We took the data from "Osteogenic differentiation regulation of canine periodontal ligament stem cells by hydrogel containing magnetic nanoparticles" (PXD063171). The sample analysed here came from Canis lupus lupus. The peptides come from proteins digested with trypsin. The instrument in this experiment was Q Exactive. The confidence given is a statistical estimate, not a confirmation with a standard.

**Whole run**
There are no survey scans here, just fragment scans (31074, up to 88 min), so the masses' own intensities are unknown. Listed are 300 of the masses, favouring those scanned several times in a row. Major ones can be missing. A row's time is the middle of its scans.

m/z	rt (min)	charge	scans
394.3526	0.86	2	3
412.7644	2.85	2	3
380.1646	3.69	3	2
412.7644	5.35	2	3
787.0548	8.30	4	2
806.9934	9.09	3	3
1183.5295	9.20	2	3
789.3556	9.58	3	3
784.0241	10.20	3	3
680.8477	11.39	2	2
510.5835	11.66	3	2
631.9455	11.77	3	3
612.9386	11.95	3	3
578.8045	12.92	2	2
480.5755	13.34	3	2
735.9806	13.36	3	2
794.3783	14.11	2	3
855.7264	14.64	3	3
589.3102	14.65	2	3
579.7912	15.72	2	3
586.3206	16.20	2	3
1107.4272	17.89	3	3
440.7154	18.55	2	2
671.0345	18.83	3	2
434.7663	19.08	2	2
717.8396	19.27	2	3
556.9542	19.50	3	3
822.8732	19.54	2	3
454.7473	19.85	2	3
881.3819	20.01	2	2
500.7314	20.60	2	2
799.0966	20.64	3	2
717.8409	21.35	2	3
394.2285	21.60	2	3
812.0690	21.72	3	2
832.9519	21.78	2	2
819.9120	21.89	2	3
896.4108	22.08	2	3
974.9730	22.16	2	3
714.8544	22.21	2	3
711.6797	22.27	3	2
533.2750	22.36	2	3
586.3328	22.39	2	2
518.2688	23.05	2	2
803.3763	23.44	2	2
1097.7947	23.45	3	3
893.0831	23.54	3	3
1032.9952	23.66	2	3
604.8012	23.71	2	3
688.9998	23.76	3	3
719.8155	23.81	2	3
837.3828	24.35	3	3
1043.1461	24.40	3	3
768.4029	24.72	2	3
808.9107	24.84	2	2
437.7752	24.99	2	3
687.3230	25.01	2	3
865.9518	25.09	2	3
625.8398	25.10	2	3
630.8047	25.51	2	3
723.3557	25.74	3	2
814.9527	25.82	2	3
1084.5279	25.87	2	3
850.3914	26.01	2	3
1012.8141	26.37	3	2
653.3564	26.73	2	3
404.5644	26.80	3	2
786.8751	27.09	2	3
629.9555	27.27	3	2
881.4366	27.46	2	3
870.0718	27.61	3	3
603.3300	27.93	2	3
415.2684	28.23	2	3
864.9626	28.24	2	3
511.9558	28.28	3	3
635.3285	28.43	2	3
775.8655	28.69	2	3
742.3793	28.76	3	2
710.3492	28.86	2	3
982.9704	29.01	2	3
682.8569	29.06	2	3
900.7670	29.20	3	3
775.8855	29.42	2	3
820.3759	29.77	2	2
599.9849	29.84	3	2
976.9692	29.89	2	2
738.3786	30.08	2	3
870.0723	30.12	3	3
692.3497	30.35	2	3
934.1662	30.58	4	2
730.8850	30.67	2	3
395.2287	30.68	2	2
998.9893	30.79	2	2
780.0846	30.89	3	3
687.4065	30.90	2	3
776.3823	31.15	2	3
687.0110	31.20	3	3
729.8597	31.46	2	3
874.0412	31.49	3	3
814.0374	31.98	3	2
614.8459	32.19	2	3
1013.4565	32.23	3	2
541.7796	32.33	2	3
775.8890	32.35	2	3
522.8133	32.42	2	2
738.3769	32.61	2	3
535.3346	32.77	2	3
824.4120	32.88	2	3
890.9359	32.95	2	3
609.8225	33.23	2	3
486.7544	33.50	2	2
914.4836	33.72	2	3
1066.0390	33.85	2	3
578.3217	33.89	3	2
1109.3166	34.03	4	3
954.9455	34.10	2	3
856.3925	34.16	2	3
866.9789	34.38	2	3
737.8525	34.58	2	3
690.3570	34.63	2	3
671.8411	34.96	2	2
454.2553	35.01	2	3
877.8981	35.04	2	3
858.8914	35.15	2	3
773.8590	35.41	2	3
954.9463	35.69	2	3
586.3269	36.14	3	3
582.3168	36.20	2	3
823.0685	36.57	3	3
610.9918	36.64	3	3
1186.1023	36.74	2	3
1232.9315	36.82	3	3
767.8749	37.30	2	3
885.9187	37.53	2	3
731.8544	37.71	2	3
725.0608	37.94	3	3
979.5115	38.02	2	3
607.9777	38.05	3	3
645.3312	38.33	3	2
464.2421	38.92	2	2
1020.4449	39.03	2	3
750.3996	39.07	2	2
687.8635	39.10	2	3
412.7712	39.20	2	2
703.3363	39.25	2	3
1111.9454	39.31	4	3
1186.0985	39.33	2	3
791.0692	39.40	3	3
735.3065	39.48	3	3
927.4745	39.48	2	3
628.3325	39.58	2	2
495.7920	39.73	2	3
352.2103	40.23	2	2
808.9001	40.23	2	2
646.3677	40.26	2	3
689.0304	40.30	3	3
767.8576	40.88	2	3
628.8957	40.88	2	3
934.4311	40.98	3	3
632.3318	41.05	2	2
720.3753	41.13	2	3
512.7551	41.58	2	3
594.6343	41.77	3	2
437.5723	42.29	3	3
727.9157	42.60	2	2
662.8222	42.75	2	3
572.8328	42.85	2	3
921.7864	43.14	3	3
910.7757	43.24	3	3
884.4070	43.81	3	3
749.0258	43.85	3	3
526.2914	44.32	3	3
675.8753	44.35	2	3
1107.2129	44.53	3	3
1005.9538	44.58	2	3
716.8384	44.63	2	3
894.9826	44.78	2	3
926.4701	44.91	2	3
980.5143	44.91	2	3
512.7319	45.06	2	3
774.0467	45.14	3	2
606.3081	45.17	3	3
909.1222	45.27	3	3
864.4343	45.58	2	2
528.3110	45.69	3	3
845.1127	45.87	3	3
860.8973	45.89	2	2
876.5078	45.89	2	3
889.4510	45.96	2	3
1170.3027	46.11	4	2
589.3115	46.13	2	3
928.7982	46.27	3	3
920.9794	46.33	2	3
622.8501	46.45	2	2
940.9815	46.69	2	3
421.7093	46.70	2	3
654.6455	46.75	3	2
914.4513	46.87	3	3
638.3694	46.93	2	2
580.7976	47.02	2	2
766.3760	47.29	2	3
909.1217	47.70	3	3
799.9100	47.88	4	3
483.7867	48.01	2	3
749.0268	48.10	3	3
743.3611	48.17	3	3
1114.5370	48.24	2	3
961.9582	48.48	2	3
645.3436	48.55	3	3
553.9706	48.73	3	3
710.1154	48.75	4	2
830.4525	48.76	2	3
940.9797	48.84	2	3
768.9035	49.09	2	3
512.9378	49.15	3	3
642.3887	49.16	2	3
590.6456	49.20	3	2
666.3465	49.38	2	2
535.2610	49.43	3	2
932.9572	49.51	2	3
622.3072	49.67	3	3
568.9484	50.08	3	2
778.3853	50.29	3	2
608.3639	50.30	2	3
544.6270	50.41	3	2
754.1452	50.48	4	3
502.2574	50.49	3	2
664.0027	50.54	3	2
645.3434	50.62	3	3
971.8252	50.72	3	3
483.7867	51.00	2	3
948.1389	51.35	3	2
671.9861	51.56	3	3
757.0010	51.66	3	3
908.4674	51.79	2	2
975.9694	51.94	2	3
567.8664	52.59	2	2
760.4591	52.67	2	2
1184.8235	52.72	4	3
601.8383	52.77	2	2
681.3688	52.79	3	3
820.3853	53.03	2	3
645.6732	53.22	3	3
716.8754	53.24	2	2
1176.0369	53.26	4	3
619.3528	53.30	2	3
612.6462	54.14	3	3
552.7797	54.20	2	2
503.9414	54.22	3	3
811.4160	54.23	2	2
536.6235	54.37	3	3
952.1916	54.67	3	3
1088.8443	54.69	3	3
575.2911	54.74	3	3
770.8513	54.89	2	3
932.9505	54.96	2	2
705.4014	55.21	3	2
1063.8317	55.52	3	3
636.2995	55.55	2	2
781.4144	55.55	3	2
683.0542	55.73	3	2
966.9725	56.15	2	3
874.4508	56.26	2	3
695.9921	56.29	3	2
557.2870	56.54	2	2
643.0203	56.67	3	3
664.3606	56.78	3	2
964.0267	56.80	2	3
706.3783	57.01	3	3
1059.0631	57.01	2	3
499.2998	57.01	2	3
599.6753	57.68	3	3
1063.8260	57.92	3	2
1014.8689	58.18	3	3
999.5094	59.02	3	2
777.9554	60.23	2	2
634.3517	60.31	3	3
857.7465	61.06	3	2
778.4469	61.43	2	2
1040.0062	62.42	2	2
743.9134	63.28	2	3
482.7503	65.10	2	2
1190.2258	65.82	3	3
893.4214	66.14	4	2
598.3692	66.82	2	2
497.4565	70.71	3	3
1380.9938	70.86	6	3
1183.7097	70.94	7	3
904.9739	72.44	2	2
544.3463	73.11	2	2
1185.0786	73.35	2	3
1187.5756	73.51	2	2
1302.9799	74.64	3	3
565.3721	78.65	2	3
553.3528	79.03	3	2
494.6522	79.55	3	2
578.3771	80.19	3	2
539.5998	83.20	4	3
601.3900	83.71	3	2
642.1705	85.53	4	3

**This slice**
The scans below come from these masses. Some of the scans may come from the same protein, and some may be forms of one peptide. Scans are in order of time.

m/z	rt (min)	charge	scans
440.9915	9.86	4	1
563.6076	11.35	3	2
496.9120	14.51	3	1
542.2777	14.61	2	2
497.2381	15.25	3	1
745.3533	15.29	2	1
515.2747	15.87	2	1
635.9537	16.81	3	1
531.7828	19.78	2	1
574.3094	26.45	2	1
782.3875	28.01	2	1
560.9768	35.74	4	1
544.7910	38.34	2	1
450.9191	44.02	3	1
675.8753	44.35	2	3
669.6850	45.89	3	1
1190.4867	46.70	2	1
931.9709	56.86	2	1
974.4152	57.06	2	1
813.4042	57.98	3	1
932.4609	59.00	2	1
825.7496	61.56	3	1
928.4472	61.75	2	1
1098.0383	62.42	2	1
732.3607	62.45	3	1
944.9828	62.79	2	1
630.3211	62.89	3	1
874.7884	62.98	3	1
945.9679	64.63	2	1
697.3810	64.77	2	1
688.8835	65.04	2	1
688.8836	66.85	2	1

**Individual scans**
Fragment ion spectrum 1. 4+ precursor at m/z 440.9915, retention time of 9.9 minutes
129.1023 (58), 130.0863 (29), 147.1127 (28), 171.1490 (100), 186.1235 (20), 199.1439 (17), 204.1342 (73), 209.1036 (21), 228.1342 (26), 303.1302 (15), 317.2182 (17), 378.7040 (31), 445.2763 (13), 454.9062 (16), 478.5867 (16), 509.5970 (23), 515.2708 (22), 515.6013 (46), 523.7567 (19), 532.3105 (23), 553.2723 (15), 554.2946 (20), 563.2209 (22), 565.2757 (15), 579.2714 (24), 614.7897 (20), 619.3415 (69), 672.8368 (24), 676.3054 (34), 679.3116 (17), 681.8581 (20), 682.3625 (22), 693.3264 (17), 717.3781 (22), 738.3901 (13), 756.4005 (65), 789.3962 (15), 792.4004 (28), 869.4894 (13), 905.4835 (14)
Sequence: VVQAHENIIHSSGAIGK as its M+1 isotope (very strong)
Matched peaks:
ion	m/z
y(1)-H2O	129.1023
y(1)-NH3	130.0863
y(1)	147.1127
a(2)	171.1490
y(2)-H2O	186.1235
b(2)	199.1439
y(2)	204.1342
AH internal	209.1036
VQ internal	228.1342
SSGA internal	303.1302
y(3)	317.2182
y(8)++	378.7040
y(5)	445.2763
y(13)+++	454.9062
y(14)+++	478.5867
y(6)	532.3105
y(16)+++	554.2946
y(7)	619.3415
y(13)++	681.8581
y(13)++ isotope	682.3625
y(14)++	717.3781
y(8)-H2O	738.3901
y(8)	756.4005
y(9)	869.4894

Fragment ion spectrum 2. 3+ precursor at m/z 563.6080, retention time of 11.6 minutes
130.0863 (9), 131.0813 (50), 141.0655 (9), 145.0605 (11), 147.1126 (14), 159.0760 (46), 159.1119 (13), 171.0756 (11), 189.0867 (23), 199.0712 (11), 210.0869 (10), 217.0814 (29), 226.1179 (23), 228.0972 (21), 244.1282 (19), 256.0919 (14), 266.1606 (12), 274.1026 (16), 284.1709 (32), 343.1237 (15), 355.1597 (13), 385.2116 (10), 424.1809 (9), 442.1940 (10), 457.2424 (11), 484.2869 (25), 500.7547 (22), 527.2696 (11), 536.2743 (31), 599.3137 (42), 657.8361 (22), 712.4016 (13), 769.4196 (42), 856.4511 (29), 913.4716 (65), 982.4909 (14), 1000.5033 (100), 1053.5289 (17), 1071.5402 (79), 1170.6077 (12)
Sequence: ASSEGSVASGSGLDSLHK (very strong)
Matched peaks:
ion	m/z
y(1)-NH3	130.0863
a(2)	131.0813
b(2)-H2O	141.0655
GS internal	145.0605
y(1)	147.1126
b(2)	159.0760
SE-CO internal	189.0867
SE-H2O internal	199.0712
SE internal	217.0814
GSV-H2O internal	226.1179
b(3)-H2O	228.0972
GSV internal	244.1282
SEG-H2O internal	256.0919
y(2)-H2O	266.1606
SEG internal	274.1026
y(2)	284.1709
y(7)++	385.2116
y(9)++	457.2424
y(4)	484.2869
y(10)++	500.7547
y(11)-H2O++	527.2696
y(11)++	536.2743
y(5)	599.3137
y(14)++	657.8361
y(6)	712.4016
y(7)	769.4196
y(8)	856.4511
y(9)	913.4716
y(10)-H2O	982.4909
y(10)	1000.5033
y(11)-H2O	1053.5289
y(11)	1071.5402
y(12)	1170.6077

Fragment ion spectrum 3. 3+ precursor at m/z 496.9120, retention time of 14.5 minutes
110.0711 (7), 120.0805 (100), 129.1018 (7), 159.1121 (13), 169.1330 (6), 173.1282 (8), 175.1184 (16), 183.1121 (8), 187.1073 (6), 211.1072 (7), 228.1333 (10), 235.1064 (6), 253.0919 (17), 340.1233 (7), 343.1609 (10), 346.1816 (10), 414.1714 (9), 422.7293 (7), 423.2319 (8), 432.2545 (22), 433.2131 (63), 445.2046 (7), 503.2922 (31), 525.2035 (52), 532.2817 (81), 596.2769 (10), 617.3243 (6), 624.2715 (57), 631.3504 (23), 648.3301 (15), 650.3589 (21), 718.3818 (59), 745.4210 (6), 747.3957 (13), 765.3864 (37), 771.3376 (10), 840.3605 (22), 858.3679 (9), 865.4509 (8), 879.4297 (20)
Sequence: DHSGQVFSVVSNGR (very strong)
Matched peaks:
ion	m/z
imm(H)	110.0711
imm(F)	120.0805
SV-CO internal	159.1121
y(1)	175.1184
SV internal	187.1073
QV internal	228.1333
FS internal	235.1064
b(2)	253.0919
b(3)	340.1233
y(3)	346.1816
y(4)	433.2131
b(5)	525.2035
y(5)	532.2817
a(6)	596.2769
b(6)	624.2715
y(6)	631.3504
y(7)	718.3818
b(7)	771.3376
b(8)-H2O	840.3605
b(8)	858.3679
y(8)	865.4509

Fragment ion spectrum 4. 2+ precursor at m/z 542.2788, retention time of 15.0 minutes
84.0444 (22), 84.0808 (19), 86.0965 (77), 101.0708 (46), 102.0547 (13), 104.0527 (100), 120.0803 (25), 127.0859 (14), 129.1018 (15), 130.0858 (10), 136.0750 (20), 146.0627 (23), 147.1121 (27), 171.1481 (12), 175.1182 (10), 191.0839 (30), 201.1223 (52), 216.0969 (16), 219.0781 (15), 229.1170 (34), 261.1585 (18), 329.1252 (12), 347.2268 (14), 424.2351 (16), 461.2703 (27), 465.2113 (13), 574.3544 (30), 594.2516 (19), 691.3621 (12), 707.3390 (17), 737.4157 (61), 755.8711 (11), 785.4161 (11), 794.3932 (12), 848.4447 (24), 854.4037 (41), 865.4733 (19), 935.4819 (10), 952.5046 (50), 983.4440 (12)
Sequence: MSQYLNSLK (very strong)
Matched peaks:
ion	m/z
imm(Q-NH3)	84.0444
imm(K-NH3)	84.0808
imm(L/I)	86.0965
imm(Q)	101.0708
imm(M)	104.0527
y(1)-H2O	129.1018
y(1)-NH3	130.0858
imm(Y)	136.0750
y(1)	147.1121
a(2)	191.0839
SL internal	201.1223
SQ internal	216.0969
b(2)	219.0781
b(3)-H2O	329.1252
y(3)	347.2268
y(7)-H2O++	424.2351
y(4)	461.2703
y(5)	574.3544
y(6)	737.4157
y(7)-NH3	848.4447
y(7)	865.4733
y(8)-NH3	935.4819
y(8)	952.5046
Probably co-isolated: VEFLEC[+57.0215]SAK, charge 2, m/z 541.76; its peaks: b(2) 229.1170, y(4) 465.2113, y(5) 594.2516, y(6) 707.3390, y(7) 854.4037, y(8) 983.4440

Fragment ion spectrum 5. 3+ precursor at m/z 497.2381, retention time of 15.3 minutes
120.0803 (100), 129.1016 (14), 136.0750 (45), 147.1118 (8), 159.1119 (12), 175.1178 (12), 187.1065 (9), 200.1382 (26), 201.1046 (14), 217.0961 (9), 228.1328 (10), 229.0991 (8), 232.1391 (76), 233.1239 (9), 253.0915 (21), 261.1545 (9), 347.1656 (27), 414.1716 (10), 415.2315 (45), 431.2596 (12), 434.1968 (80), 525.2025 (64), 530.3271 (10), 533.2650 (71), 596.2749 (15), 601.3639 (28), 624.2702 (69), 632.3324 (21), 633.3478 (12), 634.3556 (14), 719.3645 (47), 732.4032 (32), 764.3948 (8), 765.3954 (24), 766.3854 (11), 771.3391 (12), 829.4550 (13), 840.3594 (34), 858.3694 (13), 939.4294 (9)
Compared with scan 3, the neutral mass is about 0.98 Da heavier. Shared peaks include scan 3's b(2), b(5), b(6), b(7), b(8) and y(1). Shifted by that mass: that scan's y(3) to 347.1656, y(4) to 434.1968, y(5) to 533.2650, y(6) to 632.3324, y(7) to 719.3645.
Sequence: DHSGQVFSVVSN[+0.9840]GR (very strong)
Matched peaks:
ion	m/z
imm(F)	120.0803
SV-CO internal	159.1119
y(1)	175.1178
SV internal	187.1065
QV-CO internal	200.1382
QV internal	228.1328
y(2)	232.1391
b(2)	253.0915
y(3)	347.1656
y(4)	434.1968
b(5)	525.2025
y(5)	533.2650
a(6)	596.2749
b(6)	624.2702
y(6)	632.3324
y(7)	719.3645
b(7)	771.3391
b(8)-H2O	840.3594
b(8)	858.3694
b(9)-H2O	939.4294

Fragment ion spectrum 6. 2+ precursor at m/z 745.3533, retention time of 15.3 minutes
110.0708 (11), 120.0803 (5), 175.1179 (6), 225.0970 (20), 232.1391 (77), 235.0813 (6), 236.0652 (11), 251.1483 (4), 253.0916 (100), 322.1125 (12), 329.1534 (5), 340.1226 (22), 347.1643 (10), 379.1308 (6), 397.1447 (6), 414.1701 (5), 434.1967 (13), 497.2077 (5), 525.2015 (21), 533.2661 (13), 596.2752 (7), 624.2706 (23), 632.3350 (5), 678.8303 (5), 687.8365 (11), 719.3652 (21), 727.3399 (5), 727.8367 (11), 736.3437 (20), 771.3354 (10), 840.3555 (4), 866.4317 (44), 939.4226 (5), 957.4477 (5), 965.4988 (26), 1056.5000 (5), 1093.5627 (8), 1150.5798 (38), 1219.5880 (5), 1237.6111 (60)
Same neutral mass as scan 5, at another charge and at about the same time. Recurring here: scan 5's b(7), y(1), y(2), y(3), y(4), y(5), y(6) and y(7).
Sequence: DHSGQVFSVVSN[+0.9840]GR (very strong)
Matched peaks:
ion	m/z
imm(H)	110.0708
imm(F)	120.0803
y(1)	175.1179
a(2)	225.0970
y(2)	232.1391
b(2)-H2O	235.0813
b(2)	253.0916
b(3)-H2O	322.1125
y(3)-H2O	329.1534
b(3)	340.1226
y(3)	347.1643
b(4)-H2O	379.1308
b(4)	397.1447
y(4)	434.1967
a(5)	497.2077
b(5)	525.2015
y(5)	533.2661
a(6)	596.2752
b(6)	624.2706
y(6)	632.3350
y(13)-H2O++	678.8303
y(13)++	687.8365
y(7)	719.3652
prec-H2O++	736.3437
b(7)	771.3354
b(8)-H2O	840.3555
y(8)	866.4317
b(9)-H2O	939.4226
y(9)	965.4988
b(10)	1056.5000
y(10)	1093.5627
y(11)	1150.5798
y(12)	1237.6111

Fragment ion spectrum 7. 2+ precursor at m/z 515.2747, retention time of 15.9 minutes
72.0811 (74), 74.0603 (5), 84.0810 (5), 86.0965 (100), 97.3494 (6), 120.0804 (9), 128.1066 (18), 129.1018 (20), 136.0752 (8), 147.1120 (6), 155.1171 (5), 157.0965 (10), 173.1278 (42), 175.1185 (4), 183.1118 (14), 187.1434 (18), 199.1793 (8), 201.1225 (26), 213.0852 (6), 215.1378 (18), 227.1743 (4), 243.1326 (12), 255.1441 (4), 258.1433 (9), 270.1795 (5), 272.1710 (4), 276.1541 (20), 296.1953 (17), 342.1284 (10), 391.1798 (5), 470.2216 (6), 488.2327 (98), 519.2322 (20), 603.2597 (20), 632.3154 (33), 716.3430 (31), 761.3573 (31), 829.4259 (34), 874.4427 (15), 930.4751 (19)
Sequence: VTLLDPDEK (very strong)
Matched peaks:
ion	m/z
imm(V)	72.0811
imm(T)	74.0603
imm(K-NH3)	84.0810
imm(L/I)	86.0965
y(1)-H2O	129.1018
y(1)	147.1120
a(2)	173.1278
b(2)-H2O	183.1118
TL-CO internal	187.1434
LL-CO internal	199.1793
b(2)	201.1225
DP internal	213.0852
TL internal	215.1378
LL internal	227.1743
y(2)-H2O	258.1433
y(2)	276.1541
b(3)-H2O	296.1953
PDE internal	342.1284
y(3)	391.1798
y(4)-H2O	470.2216
y(4)	488.2327
y(5)	603.2597
y(6)	716.3430
y(7)	829.4259
y(8)	930.4751

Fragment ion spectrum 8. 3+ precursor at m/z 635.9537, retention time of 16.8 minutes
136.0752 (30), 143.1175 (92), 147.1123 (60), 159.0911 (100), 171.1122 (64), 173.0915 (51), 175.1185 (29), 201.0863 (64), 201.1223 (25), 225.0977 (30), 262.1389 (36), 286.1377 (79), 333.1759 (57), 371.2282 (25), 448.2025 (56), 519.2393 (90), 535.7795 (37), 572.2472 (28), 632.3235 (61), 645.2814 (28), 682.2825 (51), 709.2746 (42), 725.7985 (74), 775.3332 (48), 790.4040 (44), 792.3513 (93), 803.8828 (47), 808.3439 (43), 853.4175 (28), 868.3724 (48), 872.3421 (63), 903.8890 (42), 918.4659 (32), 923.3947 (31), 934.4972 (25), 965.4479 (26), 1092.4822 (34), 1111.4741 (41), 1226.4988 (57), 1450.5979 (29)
Sequence: VAWVSHDSTMC[+57.0215]LADADK (very strong)
Matched peaks:
ion	m/z
a(2)	143.1175
y(1)	147.1123
imm(W)	159.0911
b(2)	171.1122
SH internal	225.0977
y(2)	262.1389
y(3)	333.1759
y(4)	448.2025
y(5)	519.2393
y(6)	632.3235
y(12)++	682.2825
y(13)++	725.7985
y(14)++	775.3332
y(7)	792.3513
y(15)++	868.3724
y(16)++	903.8890
y(8)	923.3947
b(9)-H2O	965.4479
y(10)	1111.4741
y(11)	1226.4988
y(13)	1450.5979

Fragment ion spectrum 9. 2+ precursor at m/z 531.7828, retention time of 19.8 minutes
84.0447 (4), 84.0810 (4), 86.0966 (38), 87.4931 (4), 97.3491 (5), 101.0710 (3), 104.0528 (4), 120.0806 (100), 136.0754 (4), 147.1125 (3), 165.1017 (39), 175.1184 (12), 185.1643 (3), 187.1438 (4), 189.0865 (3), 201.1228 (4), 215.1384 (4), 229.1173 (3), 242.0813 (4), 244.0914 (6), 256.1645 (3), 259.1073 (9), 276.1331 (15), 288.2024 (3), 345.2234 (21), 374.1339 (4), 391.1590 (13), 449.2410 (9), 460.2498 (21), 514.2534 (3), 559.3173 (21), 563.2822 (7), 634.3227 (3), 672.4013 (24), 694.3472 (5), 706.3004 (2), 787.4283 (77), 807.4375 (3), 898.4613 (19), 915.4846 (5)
Sequence: FQDLVDAVR (very strong)
Matched peaks:
ion	m/z
imm(Q-NH3)	84.0447
imm(L/I)	86.0966
imm(Q)	101.0710
imm(F)	120.0806
y(1)	175.1184
DL-CO internal	201.1228
DL internal	229.1173
QD internal	244.0914
b(2)-NH3	259.1073
b(2)	276.1331
y(3)	345.2234
b(3)-NH3	374.1339
b(3)	391.1590
y(8)-H2O++	449.2410
y(4)	460.2498
y(5)	559.3173
y(6)	672.4013
y(7)	787.4283
y(8)-NH3	898.4613
y(8)	915.4846

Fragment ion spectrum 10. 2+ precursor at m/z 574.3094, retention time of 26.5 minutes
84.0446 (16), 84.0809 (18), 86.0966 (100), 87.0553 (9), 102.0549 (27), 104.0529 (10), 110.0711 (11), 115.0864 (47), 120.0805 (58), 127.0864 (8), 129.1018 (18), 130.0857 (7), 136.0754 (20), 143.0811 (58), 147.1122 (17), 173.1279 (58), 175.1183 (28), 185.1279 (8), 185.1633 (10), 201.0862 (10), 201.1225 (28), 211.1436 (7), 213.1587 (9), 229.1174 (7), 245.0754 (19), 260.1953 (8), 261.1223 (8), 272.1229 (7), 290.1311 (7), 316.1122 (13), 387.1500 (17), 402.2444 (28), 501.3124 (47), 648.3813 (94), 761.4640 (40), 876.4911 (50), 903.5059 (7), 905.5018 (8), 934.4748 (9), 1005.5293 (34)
Sequence: AAEDLFVNIR (very strong)
Matched peaks:
ion	m/z
imm(E-H2O)	84.0446
imm(L/I)	86.0966
imm(N)	87.0553
imm(E)	102.0549
a(2)	115.0864
imm(F)	120.0805
b(2)	143.0811
y(1)	175.1183
AE internal	201.0862
DL-CO internal	201.1225
DL internal	229.1174
ED internal	245.0754
b(3)	272.1229
AED internal	316.1122
b(4)	387.1500
y(3)	402.2444
y(4)	501.3124
y(5)	648.3813
y(6)	761.4640
y(7)	876.4911
y(8)	1005.5293

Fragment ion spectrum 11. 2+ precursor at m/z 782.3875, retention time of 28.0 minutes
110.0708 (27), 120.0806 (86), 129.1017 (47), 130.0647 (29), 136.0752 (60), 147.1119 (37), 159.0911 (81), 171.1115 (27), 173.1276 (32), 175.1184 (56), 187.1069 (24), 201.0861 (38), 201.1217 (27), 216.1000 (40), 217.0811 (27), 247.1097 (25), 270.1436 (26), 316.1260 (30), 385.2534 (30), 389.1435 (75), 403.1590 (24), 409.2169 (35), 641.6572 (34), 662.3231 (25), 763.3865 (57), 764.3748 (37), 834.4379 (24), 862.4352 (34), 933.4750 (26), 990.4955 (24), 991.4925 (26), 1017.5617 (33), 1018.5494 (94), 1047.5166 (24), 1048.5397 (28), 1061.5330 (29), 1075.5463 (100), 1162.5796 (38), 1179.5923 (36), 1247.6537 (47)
Sequence: WESLNAVTSNWQK as its M+1 isotope (strong)
Matched peaks:
ion	m/z
y(1)-H2O	129.1017
y(1)	147.1119
imm(W)	159.0911
b(2)	316.1260
b(3)	403.1590
y(5)	662.3231
y(7)	862.4352
y(8)	933.4750
y(9)	1047.5166

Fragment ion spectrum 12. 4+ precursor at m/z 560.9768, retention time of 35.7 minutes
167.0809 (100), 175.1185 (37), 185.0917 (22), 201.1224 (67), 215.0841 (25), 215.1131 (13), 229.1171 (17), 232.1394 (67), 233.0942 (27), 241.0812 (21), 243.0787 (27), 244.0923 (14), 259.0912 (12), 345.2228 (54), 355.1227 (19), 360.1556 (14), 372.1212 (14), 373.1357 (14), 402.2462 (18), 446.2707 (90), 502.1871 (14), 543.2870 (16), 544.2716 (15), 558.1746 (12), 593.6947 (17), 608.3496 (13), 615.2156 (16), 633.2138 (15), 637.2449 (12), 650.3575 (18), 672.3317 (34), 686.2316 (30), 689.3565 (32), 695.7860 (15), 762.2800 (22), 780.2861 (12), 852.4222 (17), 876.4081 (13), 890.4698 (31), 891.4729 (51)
Sequence: not identified

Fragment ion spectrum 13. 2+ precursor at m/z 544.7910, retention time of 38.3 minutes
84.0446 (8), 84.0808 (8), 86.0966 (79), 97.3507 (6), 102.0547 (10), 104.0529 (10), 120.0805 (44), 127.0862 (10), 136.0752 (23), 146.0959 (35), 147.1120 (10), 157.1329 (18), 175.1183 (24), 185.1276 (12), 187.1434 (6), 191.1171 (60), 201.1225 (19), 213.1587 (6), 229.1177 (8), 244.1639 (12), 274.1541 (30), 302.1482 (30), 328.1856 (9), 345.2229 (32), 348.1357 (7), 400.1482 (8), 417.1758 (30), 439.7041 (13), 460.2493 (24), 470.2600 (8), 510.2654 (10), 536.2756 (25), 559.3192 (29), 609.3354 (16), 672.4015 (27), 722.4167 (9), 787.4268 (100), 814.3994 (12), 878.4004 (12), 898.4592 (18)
Against scan 9, the neutral mass is about 26.02 Da heavier. The peaks in common include scan 9's y(1), y(3), y(4), y(5), y(6) and y(7). Shifted by that mass: scan 9's b(2) to 302.1482, b(3) to 417.1758.
Sequence: [+26.0157]-FQDLVDAVR (strong)
Matched peaks:
ion	m/z
imm(Q-NH3)	84.0446
imm(L/I)	86.0966
imm(F)	120.0805
a(1)	146.0959
y(1)	175.1183
DL-CO internal	201.1225
LV internal	213.1587
DL internal	229.1177
a(2)	274.1541
b(2)	302.1482
DLV internal	328.1856
y(3)	345.2229
b(3)-NH3	400.1482
b(3)	417.1758
y(4)	460.2493
prec-NH3++	536.2756
y(5)	559.3192
y(6)	672.4015
y(7)	787.4268
y(8)-NH3	898.4592

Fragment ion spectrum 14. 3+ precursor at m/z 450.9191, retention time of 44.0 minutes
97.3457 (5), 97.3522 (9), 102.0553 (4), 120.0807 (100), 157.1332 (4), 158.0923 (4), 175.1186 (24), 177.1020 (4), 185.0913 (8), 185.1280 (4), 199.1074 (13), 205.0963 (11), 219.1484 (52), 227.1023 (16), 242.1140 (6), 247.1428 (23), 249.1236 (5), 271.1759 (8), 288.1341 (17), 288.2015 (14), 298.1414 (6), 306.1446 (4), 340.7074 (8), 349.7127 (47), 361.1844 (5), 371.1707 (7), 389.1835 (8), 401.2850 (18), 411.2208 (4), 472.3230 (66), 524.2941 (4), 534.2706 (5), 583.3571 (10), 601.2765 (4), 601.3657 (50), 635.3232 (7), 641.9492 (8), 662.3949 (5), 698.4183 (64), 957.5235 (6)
Sequence: FVFGTTPEAILR (very strong)
Matched peaks:
ion	m/z
imm(E)	102.0553
imm(F)	120.0807
AI-CO internal	157.1332
y(1)-NH3	158.0923
y(1)	175.1186
FG-CO internal	177.1020
AI internal	185.1280
TP internal	199.1074
FG internal	205.0963
a(2)	219.1484
PE internal	227.1023
b(2)	247.1428
y(2)-NH3	271.1759
FGT-H2O internal	288.1341
y(2)	288.2015
PEA internal	298.1414
FGT internal	306.1446
y(6)-H2O++	340.7074
y(6)++	349.7127
y(3)	401.2850
PEAI internal	411.2208
y(4)	472.3230
b(5)-H2O	534.2706
y(5)-H2O	583.3571
y(5)	601.3657
b(6)-H2O	635.3232
y(6)	698.4183

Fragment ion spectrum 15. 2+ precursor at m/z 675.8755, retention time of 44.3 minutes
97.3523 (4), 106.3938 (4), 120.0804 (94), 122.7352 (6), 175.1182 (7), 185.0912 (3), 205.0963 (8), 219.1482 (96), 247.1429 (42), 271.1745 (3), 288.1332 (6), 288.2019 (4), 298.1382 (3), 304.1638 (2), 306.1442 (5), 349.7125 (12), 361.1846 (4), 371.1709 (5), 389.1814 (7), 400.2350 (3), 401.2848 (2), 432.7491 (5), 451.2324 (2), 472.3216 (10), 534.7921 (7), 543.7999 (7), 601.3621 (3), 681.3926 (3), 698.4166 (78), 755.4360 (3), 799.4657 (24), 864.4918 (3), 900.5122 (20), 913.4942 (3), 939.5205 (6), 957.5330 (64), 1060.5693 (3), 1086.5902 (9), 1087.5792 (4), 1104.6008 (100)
The same neutral mass as scan 14, at another charge and at about the same time. Recurring here: that scan's b(2), y(1), y(2), y(3), y(4), y(5), y(6) and y(6)++.
Sequence: FVFGTTPEAILR (very strong)
Matched peaks:
ion	m/z
imm(F)	120.0804
y(1)	175.1182
FG internal	205.0963
a(2)	219.1482
b(2)	247.1429
y(2)-NH3	271.1745
FGT-H2O internal	288.1332
y(2)	288.2019
PEA internal	298.1382
VFG internal	304.1638
FGT internal	306.1442
y(6)++	349.7125
y(7)++	400.2350
y(3)	401.2848
b(4)	451.2324
y(4)	472.3216
y(10)-H2O++	543.7999
y(5)	601.3621
y(6)-NH3	681.3926
y(6)	698.4166
y(7)	799.4657
y(8)	900.5122
y(9)-H2O	939.5205
y(9)	957.5330
y(10)-H2O	1086.5902
y(10)-NH3	1087.5792
y(10)	1104.6008

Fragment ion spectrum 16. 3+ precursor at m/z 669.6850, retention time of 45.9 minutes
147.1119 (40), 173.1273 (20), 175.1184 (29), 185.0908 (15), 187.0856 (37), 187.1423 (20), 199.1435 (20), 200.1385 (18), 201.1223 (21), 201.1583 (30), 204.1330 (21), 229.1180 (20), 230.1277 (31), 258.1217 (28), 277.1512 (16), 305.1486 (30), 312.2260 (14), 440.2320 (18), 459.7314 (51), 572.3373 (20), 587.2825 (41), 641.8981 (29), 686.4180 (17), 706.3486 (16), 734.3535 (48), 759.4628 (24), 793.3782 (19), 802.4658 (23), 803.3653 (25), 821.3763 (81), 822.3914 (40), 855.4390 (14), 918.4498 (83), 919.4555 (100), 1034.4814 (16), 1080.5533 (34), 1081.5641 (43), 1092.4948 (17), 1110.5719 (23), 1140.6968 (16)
Sequence: unassigned

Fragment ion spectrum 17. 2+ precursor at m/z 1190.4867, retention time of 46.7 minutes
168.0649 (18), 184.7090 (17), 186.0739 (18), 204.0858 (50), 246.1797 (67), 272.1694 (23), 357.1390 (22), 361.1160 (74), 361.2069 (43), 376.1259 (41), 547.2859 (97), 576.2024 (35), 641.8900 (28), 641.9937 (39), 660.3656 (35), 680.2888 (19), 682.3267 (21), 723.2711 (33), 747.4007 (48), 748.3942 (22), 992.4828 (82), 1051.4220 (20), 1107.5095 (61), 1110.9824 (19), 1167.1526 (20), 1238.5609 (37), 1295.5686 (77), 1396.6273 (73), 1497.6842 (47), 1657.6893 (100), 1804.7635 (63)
Sequence: AEC[+57.0215]SQFC[+57.0215]TTGMDGGMSIWDVK (very strong)
Matched peaks:
ion	m/z
y(2)	246.1797
b(3)	361.1160
y(3)	361.2069
C[+57.0215]SQ internal	376.1259
y(4)	547.2859
b(5)	576.2024
y(5)	660.3656
b(6)	723.2711
y(6)	747.4007
y(9)	992.4828
y(10)	1107.5095
y(11)	1238.5609
y(12)	1295.5686
y(13)	1396.6273
y(15)	1657.6893
y(16)	1804.7635

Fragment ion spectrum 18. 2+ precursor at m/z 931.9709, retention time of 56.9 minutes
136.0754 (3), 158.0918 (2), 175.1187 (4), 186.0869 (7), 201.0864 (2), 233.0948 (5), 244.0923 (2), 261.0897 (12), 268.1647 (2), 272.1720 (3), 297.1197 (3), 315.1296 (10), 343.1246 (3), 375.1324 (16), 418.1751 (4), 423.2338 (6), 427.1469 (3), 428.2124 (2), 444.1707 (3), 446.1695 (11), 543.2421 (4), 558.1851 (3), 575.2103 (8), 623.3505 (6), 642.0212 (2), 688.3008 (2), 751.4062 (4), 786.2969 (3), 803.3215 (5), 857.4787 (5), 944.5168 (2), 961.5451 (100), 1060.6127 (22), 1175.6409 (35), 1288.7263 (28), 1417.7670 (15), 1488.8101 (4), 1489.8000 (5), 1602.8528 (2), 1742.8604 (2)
Sequence: MENAELDVPIQSIFTR (very strong)
Matched peaks:
ion	m/z
y(1)-NH3	158.0918
y(1)	175.1187
NA internal	186.0869
AE internal	201.0864
a(2)	233.0948
EN internal	244.0923
b(2)	261.0897
ENA-H2O internal	297.1197
ENA internal	315.1296
b(3)	375.1324
a(4)	418.1751
y(3)	423.2338
NAEL internal	428.2124
ENAE internal	444.1707
b(4)	446.1695
b(5)-NH3	558.1851
b(5)	575.2103
y(5)	623.3505
b(6)	688.3008
y(6)	751.4062
b(7)-NH3	786.2969
b(7)	803.3215
y(8)-NH3	944.5168
y(8)	961.5451
y(9)	1060.6127
y(10)	1175.6409
y(11)	1288.7263
y(12)	1417.7670
y(13)	1488.8101
y(14)	1602.8528

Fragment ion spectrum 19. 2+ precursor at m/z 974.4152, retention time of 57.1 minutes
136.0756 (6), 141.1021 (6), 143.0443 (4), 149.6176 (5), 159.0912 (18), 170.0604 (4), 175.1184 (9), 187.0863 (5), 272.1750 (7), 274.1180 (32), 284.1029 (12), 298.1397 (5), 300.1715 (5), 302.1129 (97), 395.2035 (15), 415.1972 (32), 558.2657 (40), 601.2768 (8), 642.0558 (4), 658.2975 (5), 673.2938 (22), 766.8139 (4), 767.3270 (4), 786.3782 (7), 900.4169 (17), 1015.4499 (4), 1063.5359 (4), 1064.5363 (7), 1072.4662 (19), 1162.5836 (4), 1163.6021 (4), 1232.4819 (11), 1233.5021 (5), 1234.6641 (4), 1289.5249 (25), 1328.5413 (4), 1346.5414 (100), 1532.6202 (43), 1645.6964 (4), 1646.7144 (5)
Sequence: DWLWGGC[+57.0215]GDNIDYGYR as its M+1 isotope (strong)
Matched peaks:
ion	m/z
imm(Y)	136.0756
imm(W)	159.0912
y(1)	175.1184
WL-CO internal	272.1750
a(2)	274.1180
b(2)-H2O	284.1029
WL internal	300.1715
b(2)	302.1129
y(3)	395.2035
b(3)	415.1972
y(4)	558.2657
b(4)	601.2768
b(5)	658.2975
y(5)	673.2938
y(13)++	766.8139
y(6)	786.3782
y(7)	900.4169
y(8)	1015.4499
y(9)	1072.4662
y(11)	1289.5249
y(12)-H2O	1328.5413
y(12)	1346.5414
y(13)	1532.6202
y(14)	1645.6964

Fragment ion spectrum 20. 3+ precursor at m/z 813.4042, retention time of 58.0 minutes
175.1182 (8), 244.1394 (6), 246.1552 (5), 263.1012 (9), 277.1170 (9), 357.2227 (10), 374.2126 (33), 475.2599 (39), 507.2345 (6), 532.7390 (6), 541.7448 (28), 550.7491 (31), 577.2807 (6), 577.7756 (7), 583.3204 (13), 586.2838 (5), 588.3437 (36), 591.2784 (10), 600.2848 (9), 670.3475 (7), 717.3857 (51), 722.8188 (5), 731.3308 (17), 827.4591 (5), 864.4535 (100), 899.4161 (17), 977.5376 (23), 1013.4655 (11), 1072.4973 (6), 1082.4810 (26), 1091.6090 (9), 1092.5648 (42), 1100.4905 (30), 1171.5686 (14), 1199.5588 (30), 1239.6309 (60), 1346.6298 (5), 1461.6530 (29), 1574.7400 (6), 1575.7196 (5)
Sequence: SRLPESGGDNSVFDIFELTGAAR (very strong)
Matched peaks:
ion	m/z
y(1)	175.1182
b(2)	244.1394
y(2)	246.1552
FD internal	263.1012
FE internal	277.1170
b(3)	357.2227
y(4)	374.2126
y(5)	475.2599
b(10)++	507.2345
b(11)-H2O++	541.7448
b(11)++	550.7491
b(5)	583.3204
y(6)	588.3437
b(12)-H2O++	591.2784
b(12)++	600.2848
b(6)	670.3475
y(7)	717.3857
b(14)-NH3++	722.8188
b(14)++	731.3308
y(8)	864.4535
b(9)	899.4161
y(9)	977.5376
b(10)	1013.4655
a(11)	1072.4973
b(11)-H2O	1082.4810
y(10)	1092.5648
b(11)	1100.4905
a(12)	1171.5686
b(12)	1199.5588
y(11)	1239.6309
b(13)	1346.6298
b(14)	1461.6530
b(15)	1574.7400

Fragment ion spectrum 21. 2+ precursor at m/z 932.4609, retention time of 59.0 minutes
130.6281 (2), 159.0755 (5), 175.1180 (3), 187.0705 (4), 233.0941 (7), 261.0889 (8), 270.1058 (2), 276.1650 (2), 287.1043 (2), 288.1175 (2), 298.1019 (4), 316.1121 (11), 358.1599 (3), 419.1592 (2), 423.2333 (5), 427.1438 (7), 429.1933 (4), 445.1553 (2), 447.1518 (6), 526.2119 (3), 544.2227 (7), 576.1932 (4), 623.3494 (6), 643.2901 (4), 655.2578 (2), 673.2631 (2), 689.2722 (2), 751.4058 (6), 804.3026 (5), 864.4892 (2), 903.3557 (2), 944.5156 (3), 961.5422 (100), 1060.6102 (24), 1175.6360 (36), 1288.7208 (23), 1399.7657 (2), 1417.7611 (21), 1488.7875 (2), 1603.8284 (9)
Relative to scan 18, this peptide measures about 0.98 Da heavier. The peaks in common include that scan's y(5), y(6), y(8), y(9), y(10), y(11), y(12) and y(13). Moved by the same mass: scan 18's b(4) to 447.1518, b(5) to 576.1932, b(6) to 689.2722, b(7) to 804.3026, y(14) to 1603.8284.
Sequence: MEN[+0.9840]AELDVPIQSIFTR (very strong)
Matched peaks:
ion	m/z
N[+0.9840]A-CO internal	159.0755
y(1)	175.1180
N[+0.9840]A internal	187.0705
a(2)	233.0941
b(2)	261.0889
y(2)	276.1650
EN[+0.9840]A-H2O internal	298.1019
EN[+0.9840]A internal	316.1121
ELD internal	358.1599
a(4)	419.1592
y(3)	423.2333
N[+0.9840]AEL internal	429.1933
EN[+0.9840]AE internal	445.1553
b(4)	447.1518
b(5)	576.1932
y(5)	623.3494
b(6)	689.2722
y(6)	751.4058
b(7)	804.3026
y(7)	864.4892
y(8)-NH3	944.5156
y(8)	961.5422
y(9)	1060.6102
y(10)	1175.6360
y(11)	1288.7208
y(12)	1417.7611
y(13)	1488.7875
y(14)	1603.8284

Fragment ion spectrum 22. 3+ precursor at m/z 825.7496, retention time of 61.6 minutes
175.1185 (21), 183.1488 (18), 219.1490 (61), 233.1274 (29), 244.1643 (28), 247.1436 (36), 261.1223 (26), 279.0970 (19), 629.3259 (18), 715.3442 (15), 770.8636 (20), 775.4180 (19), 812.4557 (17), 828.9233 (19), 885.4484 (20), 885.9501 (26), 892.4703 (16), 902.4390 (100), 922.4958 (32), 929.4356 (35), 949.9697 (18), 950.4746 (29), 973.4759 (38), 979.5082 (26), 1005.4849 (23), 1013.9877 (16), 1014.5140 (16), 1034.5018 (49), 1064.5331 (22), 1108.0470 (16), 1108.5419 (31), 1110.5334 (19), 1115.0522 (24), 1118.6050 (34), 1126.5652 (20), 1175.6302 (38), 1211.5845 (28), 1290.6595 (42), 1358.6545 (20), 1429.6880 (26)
Sequence: VFTTQELVQAFTHAPAMLEADR (very strong)
Matched peaks:
ion	m/z
y(1)	175.1185
a(2)	219.1490
b(2)	247.1436
y(13)++	715.3442
y(14)-NH3++	770.8636
y(16)++	885.4484
y(16)++ isotope	885.9501
y(8)	902.4390
y(17)++	949.9697
y(17)++ isotope	950.4746
y(9)	973.4759
y(18)-NH3++	1005.4849
y(19)++	1064.5331
y(10)	1110.5334
y(20)++	1115.0522
y(11)	1211.5845
y(12)	1358.6545
y(13)	1429.6880

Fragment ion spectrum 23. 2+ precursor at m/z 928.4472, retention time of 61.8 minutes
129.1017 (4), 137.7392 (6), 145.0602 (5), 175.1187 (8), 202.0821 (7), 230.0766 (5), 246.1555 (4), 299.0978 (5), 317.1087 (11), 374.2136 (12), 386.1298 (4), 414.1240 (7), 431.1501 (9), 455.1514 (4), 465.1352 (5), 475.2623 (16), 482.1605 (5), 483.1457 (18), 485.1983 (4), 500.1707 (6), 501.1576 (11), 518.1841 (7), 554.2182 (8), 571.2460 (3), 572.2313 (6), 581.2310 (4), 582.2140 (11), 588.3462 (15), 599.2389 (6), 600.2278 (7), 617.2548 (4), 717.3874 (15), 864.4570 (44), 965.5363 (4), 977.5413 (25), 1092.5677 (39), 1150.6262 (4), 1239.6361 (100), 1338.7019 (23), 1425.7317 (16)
Relative to scan 20, this peptide measures about 582.31 Da lighter. The peaks in common include scan 20's y(4), y(5), y(6), y(7), y(8), y(9), y(10) and y(11). Moved by the same mass: that scan's b(9) to 317.1087 (b(4) here), b(10) to 431.1501 (b(5) here), b(11) to 518.1841 (b(6) here), b(12) to 617.2548 (b(7) here).
Sequence: SGGDNSVFDIFELTGAAR (very strong)
Matched peaks:
ion	m/z
b(2)	145.0602
y(1)	175.1187
b(3)	202.0821
DN internal	230.0766
y(2)	246.1555
b(4)-H2O	299.0978
b(4)	317.1087
y(4)	374.2136
b(5)-NH3	414.1240
b(5)	431.1501
y(5)	475.2623
b(6)-H2O	500.1707
b(6)-NH3	501.1576
b(6)	518.1841
y(6)	588.3462
b(7)-H2O	599.2389
b(7)-NH3	600.2278
b(7)	617.2548
y(7)	717.3874
y(8)	864.4570
y(9)	977.5413
y(10)	1092.5677
y(11)	1239.6361
y(12)	1338.7019
y(13)	1425.7317

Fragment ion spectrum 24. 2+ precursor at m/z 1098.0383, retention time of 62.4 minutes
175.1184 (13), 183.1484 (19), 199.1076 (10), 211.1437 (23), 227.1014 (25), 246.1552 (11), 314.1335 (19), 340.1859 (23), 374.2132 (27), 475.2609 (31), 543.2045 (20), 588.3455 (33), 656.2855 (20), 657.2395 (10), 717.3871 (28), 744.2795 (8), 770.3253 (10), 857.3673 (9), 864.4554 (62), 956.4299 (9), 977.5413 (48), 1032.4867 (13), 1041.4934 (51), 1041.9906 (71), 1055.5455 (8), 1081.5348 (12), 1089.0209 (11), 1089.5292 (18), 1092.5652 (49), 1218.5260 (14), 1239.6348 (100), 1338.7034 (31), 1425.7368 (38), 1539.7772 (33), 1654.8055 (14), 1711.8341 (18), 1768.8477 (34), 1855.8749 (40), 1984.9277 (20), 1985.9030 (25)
Compared with scan 20, the neutral mass is about 243.13 Da lighter. The peaks in common include scan 20's y(4), y(5), y(6), y(7), y(8), y(9), y(10) and y(11). Moved by the same mass: that scan's b(5) to 340.1859 (b(3) here), b(9) to 656.2855 (b(7) here), b(10) to 770.3253 (b(8) here), b(11) to 857.3673 (b(9) here), b(12) to 956.4299 (b(10) here).
Sequence: LPESGGDNSVFDIFELTGAAR (very strong)
Matched peaks:
ion	m/z
y(1)	175.1184
a(2)	183.1484
PE-CO internal	199.1076
b(2)	211.1437
PE internal	227.1014
y(2)	246.1552
PES internal	314.1335
b(3)	340.1859
y(4)	374.2132
y(5)	475.2609
PESGGD internal	543.2045
y(6)	588.3455
b(7)	656.2855
y(7)	717.3871
b(8)	770.3253
b(9)	857.3673
y(8)	864.4554
b(10)	956.4299
y(9)	977.5413
y(20)-H2O++	1032.4867
y(20)++	1041.4934
y(20)++ isotope	1041.9906
prec-H2O++	1089.0209
prec-H2O++ isotope	1089.5292
y(10)	1092.5652
b(12)	1218.5260
y(11)	1239.6348
y(12)	1338.7034
y(13)	1425.7368
y(14)	1539.7772
y(15)	1654.8055
y(16)	1711.8341
y(17)	1768.8477
y(18)	1855.8749
y(19)	1984.9277

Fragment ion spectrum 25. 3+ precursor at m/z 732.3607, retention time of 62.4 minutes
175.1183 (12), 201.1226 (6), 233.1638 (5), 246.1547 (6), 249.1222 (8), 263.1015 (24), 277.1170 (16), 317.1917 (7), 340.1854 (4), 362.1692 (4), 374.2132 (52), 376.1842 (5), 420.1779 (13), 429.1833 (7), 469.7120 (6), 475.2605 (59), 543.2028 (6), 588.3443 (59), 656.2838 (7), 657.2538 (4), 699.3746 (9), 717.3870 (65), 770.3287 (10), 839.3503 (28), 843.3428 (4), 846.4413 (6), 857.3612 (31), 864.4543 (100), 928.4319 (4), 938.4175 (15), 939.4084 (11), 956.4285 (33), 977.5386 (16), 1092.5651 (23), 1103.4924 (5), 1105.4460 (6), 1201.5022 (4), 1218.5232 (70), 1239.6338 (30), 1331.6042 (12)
The same neutral mass as scan 24, at another charge and at about the same time. Recurring here: scan 24's y(4), y(5), y(6), y(7), y(8), y(9), y(10) and y(11).
Sequence: LPESGGDNSVFDIFELTGAAR (very strong)
Matched peaks:
ion	m/z
y(1)	175.1183
y(2)	246.1547
FE-CO internal	249.1222
FD internal	263.1015
FE internal	277.1170
y(3)	317.1917
b(3)	340.1854
VFD internal	362.1692
y(4)	374.2132
FDI internal	376.1842
y(5)	475.2605
PESGGD internal	543.2028
y(6)	588.3443
b(7)	656.2838
y(7)-H2O	699.3746
y(7)	717.3870
b(8)	770.3287
b(9)-H2O	839.3503
y(8)-H2O	846.4413
b(9)	857.3612
y(8)	864.4543
a(10)	928.4319
b(10)-H2O	938.4175
b(10)-NH3	939.4084
b(10)	956.4285
y(9)	977.5386
y(10)	1092.5651
b(11)	1103.4924
b(12)-NH3	1201.5022
b(12)	1218.5232
y(11)	1239.6338
b(13)	1331.6042

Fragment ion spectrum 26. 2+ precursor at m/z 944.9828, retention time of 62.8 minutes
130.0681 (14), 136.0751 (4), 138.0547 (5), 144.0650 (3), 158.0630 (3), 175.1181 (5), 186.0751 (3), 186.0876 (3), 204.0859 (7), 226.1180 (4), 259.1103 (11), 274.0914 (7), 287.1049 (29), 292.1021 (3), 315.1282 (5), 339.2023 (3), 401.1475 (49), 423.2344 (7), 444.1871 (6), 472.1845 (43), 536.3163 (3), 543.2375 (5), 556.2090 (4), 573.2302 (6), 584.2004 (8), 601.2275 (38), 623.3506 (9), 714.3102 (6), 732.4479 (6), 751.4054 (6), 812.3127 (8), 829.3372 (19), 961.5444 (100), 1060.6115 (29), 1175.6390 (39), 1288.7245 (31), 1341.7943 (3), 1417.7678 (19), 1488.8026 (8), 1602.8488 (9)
Against scan 18, the neutral mass is about 26.02 Da heavier. The peaks in common include scan 18's y(6), y(8), y(9), y(10), y(11), y(12), y(13) and y(14). Shifted by that mass: that scan's b(2) to 287.1049, b(3) to 401.1475, b(4) to 472.1845, b(5) to 601.2275, b(6) to 714.3102.
Sequence: [+26.0157]-MENAELDVPIQSIFTR (strong)
Matched peaks:
ion	m/z
a(1)	130.0681
b(1)	158.0630
y(1)	175.1181
NA internal	186.0876
a(2)	259.1103
b(2)	287.1049
ENA internal	315.1282
PIQ internal	339.2023
b(3)	401.1475
y(3)	423.2344
a(4)	444.1871
b(4)	472.1845
y(4)	536.3163
a(5)	573.2302
b(5)-NH3	584.2004
b(5)	601.2275
y(5)	623.3506
b(6)	714.3102
y(6)	751.4054
b(7)-NH3	812.3127
b(7)	829.3372
y(8)	961.5444
y(9)	1060.6115
y(10)	1175.6390
y(11)	1288.7245
y(12)	1417.7678
y(13)	1488.8026
y(14)	1602.8488

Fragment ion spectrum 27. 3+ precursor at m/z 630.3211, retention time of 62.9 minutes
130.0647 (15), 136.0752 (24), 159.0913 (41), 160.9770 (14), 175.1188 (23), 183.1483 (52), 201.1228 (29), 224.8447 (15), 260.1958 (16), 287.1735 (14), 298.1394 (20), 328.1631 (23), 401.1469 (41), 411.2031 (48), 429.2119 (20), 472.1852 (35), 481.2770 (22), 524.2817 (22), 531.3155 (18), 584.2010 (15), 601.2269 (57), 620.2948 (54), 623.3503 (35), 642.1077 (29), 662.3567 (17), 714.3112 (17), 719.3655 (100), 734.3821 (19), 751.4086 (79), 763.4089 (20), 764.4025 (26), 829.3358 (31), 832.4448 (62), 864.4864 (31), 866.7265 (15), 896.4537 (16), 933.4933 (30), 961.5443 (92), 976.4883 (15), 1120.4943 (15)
The same neutral mass as scan 26, in a different charge state and at about the same time. Recurring here: that scan's b(4), b(5), b(6), b(7), y(1), y(5), y(6) and y(8).
Sequence: [+26.0157]-MENAELDVPIQSIFTR (strong)
Matched peaks:
ion	m/z
y(1)	175.1188
b(3)	401.1469
b(4)	472.1852
y(8)++	481.2770
b(5)-NH3	584.2010
b(5)	601.2269
y(5)	623.3503
b(6)	714.3112
y(6)-NH3	734.3821
y(6)	751.4086
b(7)	829.3358
y(7)	864.4864
y(8)	961.5443

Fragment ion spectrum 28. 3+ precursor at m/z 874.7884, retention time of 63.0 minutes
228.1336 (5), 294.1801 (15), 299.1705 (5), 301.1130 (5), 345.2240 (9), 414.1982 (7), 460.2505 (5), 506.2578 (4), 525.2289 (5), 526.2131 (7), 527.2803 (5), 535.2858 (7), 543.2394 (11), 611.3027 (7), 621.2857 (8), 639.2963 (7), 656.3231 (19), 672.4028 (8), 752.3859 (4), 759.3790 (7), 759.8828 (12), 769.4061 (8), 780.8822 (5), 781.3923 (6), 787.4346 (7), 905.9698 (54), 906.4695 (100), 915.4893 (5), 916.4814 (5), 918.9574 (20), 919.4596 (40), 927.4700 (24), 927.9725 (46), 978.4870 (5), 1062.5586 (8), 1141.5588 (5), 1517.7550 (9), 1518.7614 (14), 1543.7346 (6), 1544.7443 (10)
Sequence: IEDANLIPPVPDDK[+43.0058]FQDLVDAVR (very weak)
Matched peaks:
ion	m/z
PPV internal	294.1801
ANL internal	299.1705
DAN internal	301.1130
y(3)	345.2240
DANL internal	414.1982
y(4)	460.2505
PPVPD internal	506.2578
b(5)-H2O	525.2289
b(5)-NH3	526.2131
b(5)	543.2394
PPVPDD internal	621.2857
b(6)-NH3	639.2963
b(6)	656.3231
y(6)	672.4028
b(7)-NH3	752.3859
b(7)	769.4061
y(13)++	780.8822
y(7)	787.4346
y(8)	915.4893
y(16)-NH3++	918.9574
y(16)-NH3++ isotope	919.4596
y(16)++	927.4700
y(16)++ isotope	927.9725
y(9)	1062.5586

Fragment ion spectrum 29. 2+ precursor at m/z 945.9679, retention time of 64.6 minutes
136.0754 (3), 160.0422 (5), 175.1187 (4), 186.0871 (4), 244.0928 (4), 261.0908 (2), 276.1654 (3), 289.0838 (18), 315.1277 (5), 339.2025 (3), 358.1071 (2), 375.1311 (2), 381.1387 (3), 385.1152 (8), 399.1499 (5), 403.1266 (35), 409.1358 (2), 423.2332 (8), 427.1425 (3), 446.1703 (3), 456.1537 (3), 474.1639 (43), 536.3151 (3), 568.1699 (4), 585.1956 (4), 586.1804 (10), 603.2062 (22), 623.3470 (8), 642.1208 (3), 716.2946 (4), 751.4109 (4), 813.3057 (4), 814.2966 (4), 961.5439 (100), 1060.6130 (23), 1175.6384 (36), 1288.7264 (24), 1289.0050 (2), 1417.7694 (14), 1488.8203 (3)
Against scan 18, the neutral mass is about 27.99 Da heavier. Recurring here: that scan's y(3), y(5), y(6), y(8), y(9), y(10), y(11) and y(12). Moved by the same mass: scan 18's b(2) to 289.0838, b(3) to 403.1266, b(4) to 474.1639, b(5) to 603.2062, b(6) to 716.2946.
Sequence: [+27.9949]-MENAELDVPIQSIFTR (strong)
Matched peaks:
ion	m/z
b(1)	160.0422
y(1)	175.1187
NA internal	186.0871
EN internal	244.0928
a(2)	261.0908
y(2)	276.1654
b(2)	289.0838
ENA internal	315.1277
PIQ internal	339.2025
a(3)	375.1311
b(3)-H2O	385.1152
b(3)	403.1266
y(3)	423.2332
a(4)	446.1703
b(4)-H2O	456.1537
b(4)	474.1639
y(4)	536.3151
b(5)-H2O	585.1956
b(5)-NH3	586.1804
b(5)	603.2062
y(5)	623.3470
b(6)	716.2946
y(6)	751.4109
b(7)-H2O	813.3057
b(7)-NH3	814.2966
y(8)	961.5439
y(9)	1060.6130
y(10)	1175.6384
y(11)	1288.7264
y(12)	1417.7694

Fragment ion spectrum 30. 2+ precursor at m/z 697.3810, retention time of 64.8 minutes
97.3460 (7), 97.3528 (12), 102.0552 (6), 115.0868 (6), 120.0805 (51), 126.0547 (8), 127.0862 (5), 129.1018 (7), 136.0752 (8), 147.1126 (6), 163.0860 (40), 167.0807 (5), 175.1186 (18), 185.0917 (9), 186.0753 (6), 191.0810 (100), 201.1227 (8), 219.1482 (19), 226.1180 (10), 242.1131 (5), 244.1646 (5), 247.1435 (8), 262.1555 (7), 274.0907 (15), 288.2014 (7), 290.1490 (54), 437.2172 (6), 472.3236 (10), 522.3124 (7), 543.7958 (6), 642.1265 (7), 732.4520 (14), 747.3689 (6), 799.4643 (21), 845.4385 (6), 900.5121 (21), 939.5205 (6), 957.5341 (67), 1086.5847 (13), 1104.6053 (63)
Compared with scan 15, this peptide measures about 43.01 Da heavier. Shared peaks include that scan's y(1), y(2), y(4), y(7), y(8), y(9) and y(10). Shifted by that mass: scan 15's b(2) to 290.1490.
Sequence: [+43.0058]-FVFGTTPEAILR (strong)
Matched peaks:
ion	m/z
imm(E)	102.0552
imm(F)	120.0805
a(1)	163.0860
y(1)	175.1186
b(1)	191.0810
VF-CO internal	219.1482
VF internal	247.1435
a(2)	262.1555
y(2)	288.2014
b(2)	290.1490
b(3)	437.2172
y(4)	472.3236
y(10)-H2O++	543.7958
y(7)	799.4643
y(8)	900.5121
y(9)-H2O	939.5205
y(9)	957.5341
y(10)-H2O	1086.5847
y(10)	1104.6053

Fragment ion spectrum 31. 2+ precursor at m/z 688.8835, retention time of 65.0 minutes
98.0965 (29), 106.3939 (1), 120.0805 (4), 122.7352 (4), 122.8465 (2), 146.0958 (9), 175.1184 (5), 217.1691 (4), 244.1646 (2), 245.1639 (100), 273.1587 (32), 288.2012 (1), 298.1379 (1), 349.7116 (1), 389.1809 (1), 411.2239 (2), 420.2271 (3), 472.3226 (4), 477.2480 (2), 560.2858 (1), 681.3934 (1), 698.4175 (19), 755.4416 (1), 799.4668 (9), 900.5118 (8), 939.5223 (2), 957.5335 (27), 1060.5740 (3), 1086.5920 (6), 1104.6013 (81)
Relative to scan 15, this peptide measures about 26.02 Da heavier. The peaks in common include that scan's y(2), y(4), y(6), y(6)++, y(7), y(8), y(9) and y(10). Moved by the same mass: that scan's b(2) to 273.1587, b(4) to 477.2480.
Sequence: [+26.0157]-FVFGTTPEAILR (moderate)
Matched peaks:
ion	m/z
imm(F)	120.0805
a(1)	146.0958
y(1)	175.1184
a(2)	245.1639
b(2)	273.1587
y(2)	288.2012
PEA internal	298.1379
y(6)++	349.7116
PEAI internal	411.2239
b(3)	420.2271
y(4)	472.3226
b(4)	477.2480
b(5)-H2O	560.2858
y(6)-NH3	681.3934
y(6)	698.4175
y(7)	799.4668
y(8)	900.5118
y(9)-H2O	939.5223
y(9)	957.5335
y(10)-H2O	1086.5920
y(10)	1104.6013

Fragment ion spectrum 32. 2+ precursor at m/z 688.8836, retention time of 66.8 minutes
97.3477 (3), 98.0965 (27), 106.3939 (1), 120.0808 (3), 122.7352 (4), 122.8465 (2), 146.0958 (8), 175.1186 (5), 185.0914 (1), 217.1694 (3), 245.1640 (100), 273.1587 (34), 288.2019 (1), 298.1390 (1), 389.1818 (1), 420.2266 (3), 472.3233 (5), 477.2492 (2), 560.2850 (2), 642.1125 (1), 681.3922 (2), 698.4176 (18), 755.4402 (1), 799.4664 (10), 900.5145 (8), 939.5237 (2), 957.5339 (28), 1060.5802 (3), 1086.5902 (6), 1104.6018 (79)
Relative to scan 15, the neutral mass is about 26.02 Da heavier. Shared peaks include scan 15's y(1), y(2), y(4), y(6), y(7), y(8), y(9) and y(10). Shifted by that mass: that scan's b(2) to 273.1587, b(4) to 477.2492.
Sequence: [+26.0157]-FVFGTTPEAILR (moderate)
Matched peaks:
ion	m/z
imm(F)	120.0808
a(1)	146.0958
y(1)	175.1186
a(2)	245.1640
b(2)	273.1587
y(2)	288.2019
PEA internal	298.1390
b(3)	420.2266
y(4)	472.3233
b(4)	477.2492
b(5)-H2O	560.2850
y(6)-NH3	681.3922
y(6)	698.4176
y(7)	799.4664
y(8)	900.5145
y(9)-H2O	939.5237
y(9)	957.5339
y(10)-H2O	1086.5902
y(10)	1104.6018

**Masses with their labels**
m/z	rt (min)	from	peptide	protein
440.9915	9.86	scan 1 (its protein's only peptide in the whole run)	VVQAHENIIHSSGAIGK as its M+1 isotope	CRYZ (rests on one peptide)
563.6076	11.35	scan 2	ASSEGSVASGSGLDSLHK	ARPC1B
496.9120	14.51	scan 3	DHSGQVFSVVSNGR	THBS1
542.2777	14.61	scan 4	MSQYLNSLK	CYB5R1
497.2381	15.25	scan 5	DHSGQVFSVVSN[+0.9840]GR	THBS1
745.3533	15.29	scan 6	DHSGQVFSVVSN[+0.9840]GR	THBS1
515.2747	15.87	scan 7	VTLLDPDEK	CYB5R1
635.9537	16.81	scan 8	VAWVSHDSTMC[+57.0215]LADADK	ARPC1B
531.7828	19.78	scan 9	FQDLVDAVR	THBS1
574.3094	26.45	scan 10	AAEDLFVNIR	Nck-associated protein 1 (A0A8C0TJV3)
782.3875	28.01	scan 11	WESLNAVTSNWQK as its M+1 isotope	-
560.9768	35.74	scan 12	no label	-
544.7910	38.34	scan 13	[+26.0157]-FQDLVDAVR	THBS1
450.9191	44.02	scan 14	FVFGTTPEAILR	THBS1
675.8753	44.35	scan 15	FVFGTTPEAILR	THBS1
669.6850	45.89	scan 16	no label	-
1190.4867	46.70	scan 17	AEC[+57.0215]SQFC[+57.0215]TTGMDGGMSIWDVK	ARPC1B
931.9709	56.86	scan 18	MENAELDVPIQSIFTR	THBS1
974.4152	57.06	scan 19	DWLWGGC[+57.0215]GDNIDYGYR as its M+1 isotope	-
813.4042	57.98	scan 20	SRLPESGGDNSVFDIFELTGAAR	THBS1
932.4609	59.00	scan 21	MEN[+0.9840]AELDVPIQSIFTR	THBS1
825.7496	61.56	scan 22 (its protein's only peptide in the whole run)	VFTTQELVQAFTHAPAMLEADR	AHSA1 (rests on one peptide)
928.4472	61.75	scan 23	SGGDNSVFDIFELTGAAR	THBS1
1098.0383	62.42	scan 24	LPESGGDNSVFDIFELTGAAR	THBS1
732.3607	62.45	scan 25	LPESGGDNSVFDIFELTGAAR	THBS1
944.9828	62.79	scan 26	[+26.0157]-MENAELDVPIQSIFTR	THBS1
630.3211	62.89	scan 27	[+26.0157]-MENAELDVPIQSIFTR	THBS1
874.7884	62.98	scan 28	IEDANLIPPVPDDK[+43.0058]FQDLVDAVR (only a guess)	THBS1, if the peptide is right
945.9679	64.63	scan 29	[+27.9949]-MENAELDVPIQSIFTR	THBS1
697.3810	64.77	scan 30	[+43.0058]-FVFGTTPEAILR	THBS1
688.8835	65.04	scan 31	[+26.0157]-FVFGTTPEAILR (uncertain)	THBS1, if the peptide is right
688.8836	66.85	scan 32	[+26.0157]-FVFGTTPEAILR (uncertain)	THBS1, if the peptide is right

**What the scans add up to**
- Scans 2, 8 and 17: 3 peptides of Actin related protein 2/3 complex subunit 1B (ARPC1B, A0A8C0RL57). These scans cover residues 370-386, 462-479 and 493-513 of its 525 residues.
- Scans 3, 5, 6, 9, 13, 14, 15, 18, 20, 21, 23, 24, 25, 26, 27, 29 and 30: 7 peptides of Thrombospondin-1 (THBS1, A0A8I3PPU8). These scans cover residues 307-329, 363-371, 399-412, 462-477 and 505-516 of its 1458 residues. Scans 28, 31 and 32 may belong here too.
- Scans 4 and 7: 2 peptides of NADH-cytochrome b5 reductase (CYB5R1, A0A8C0M4J8). These scans cover residues 38-46 and 131-139 of its 305 residues.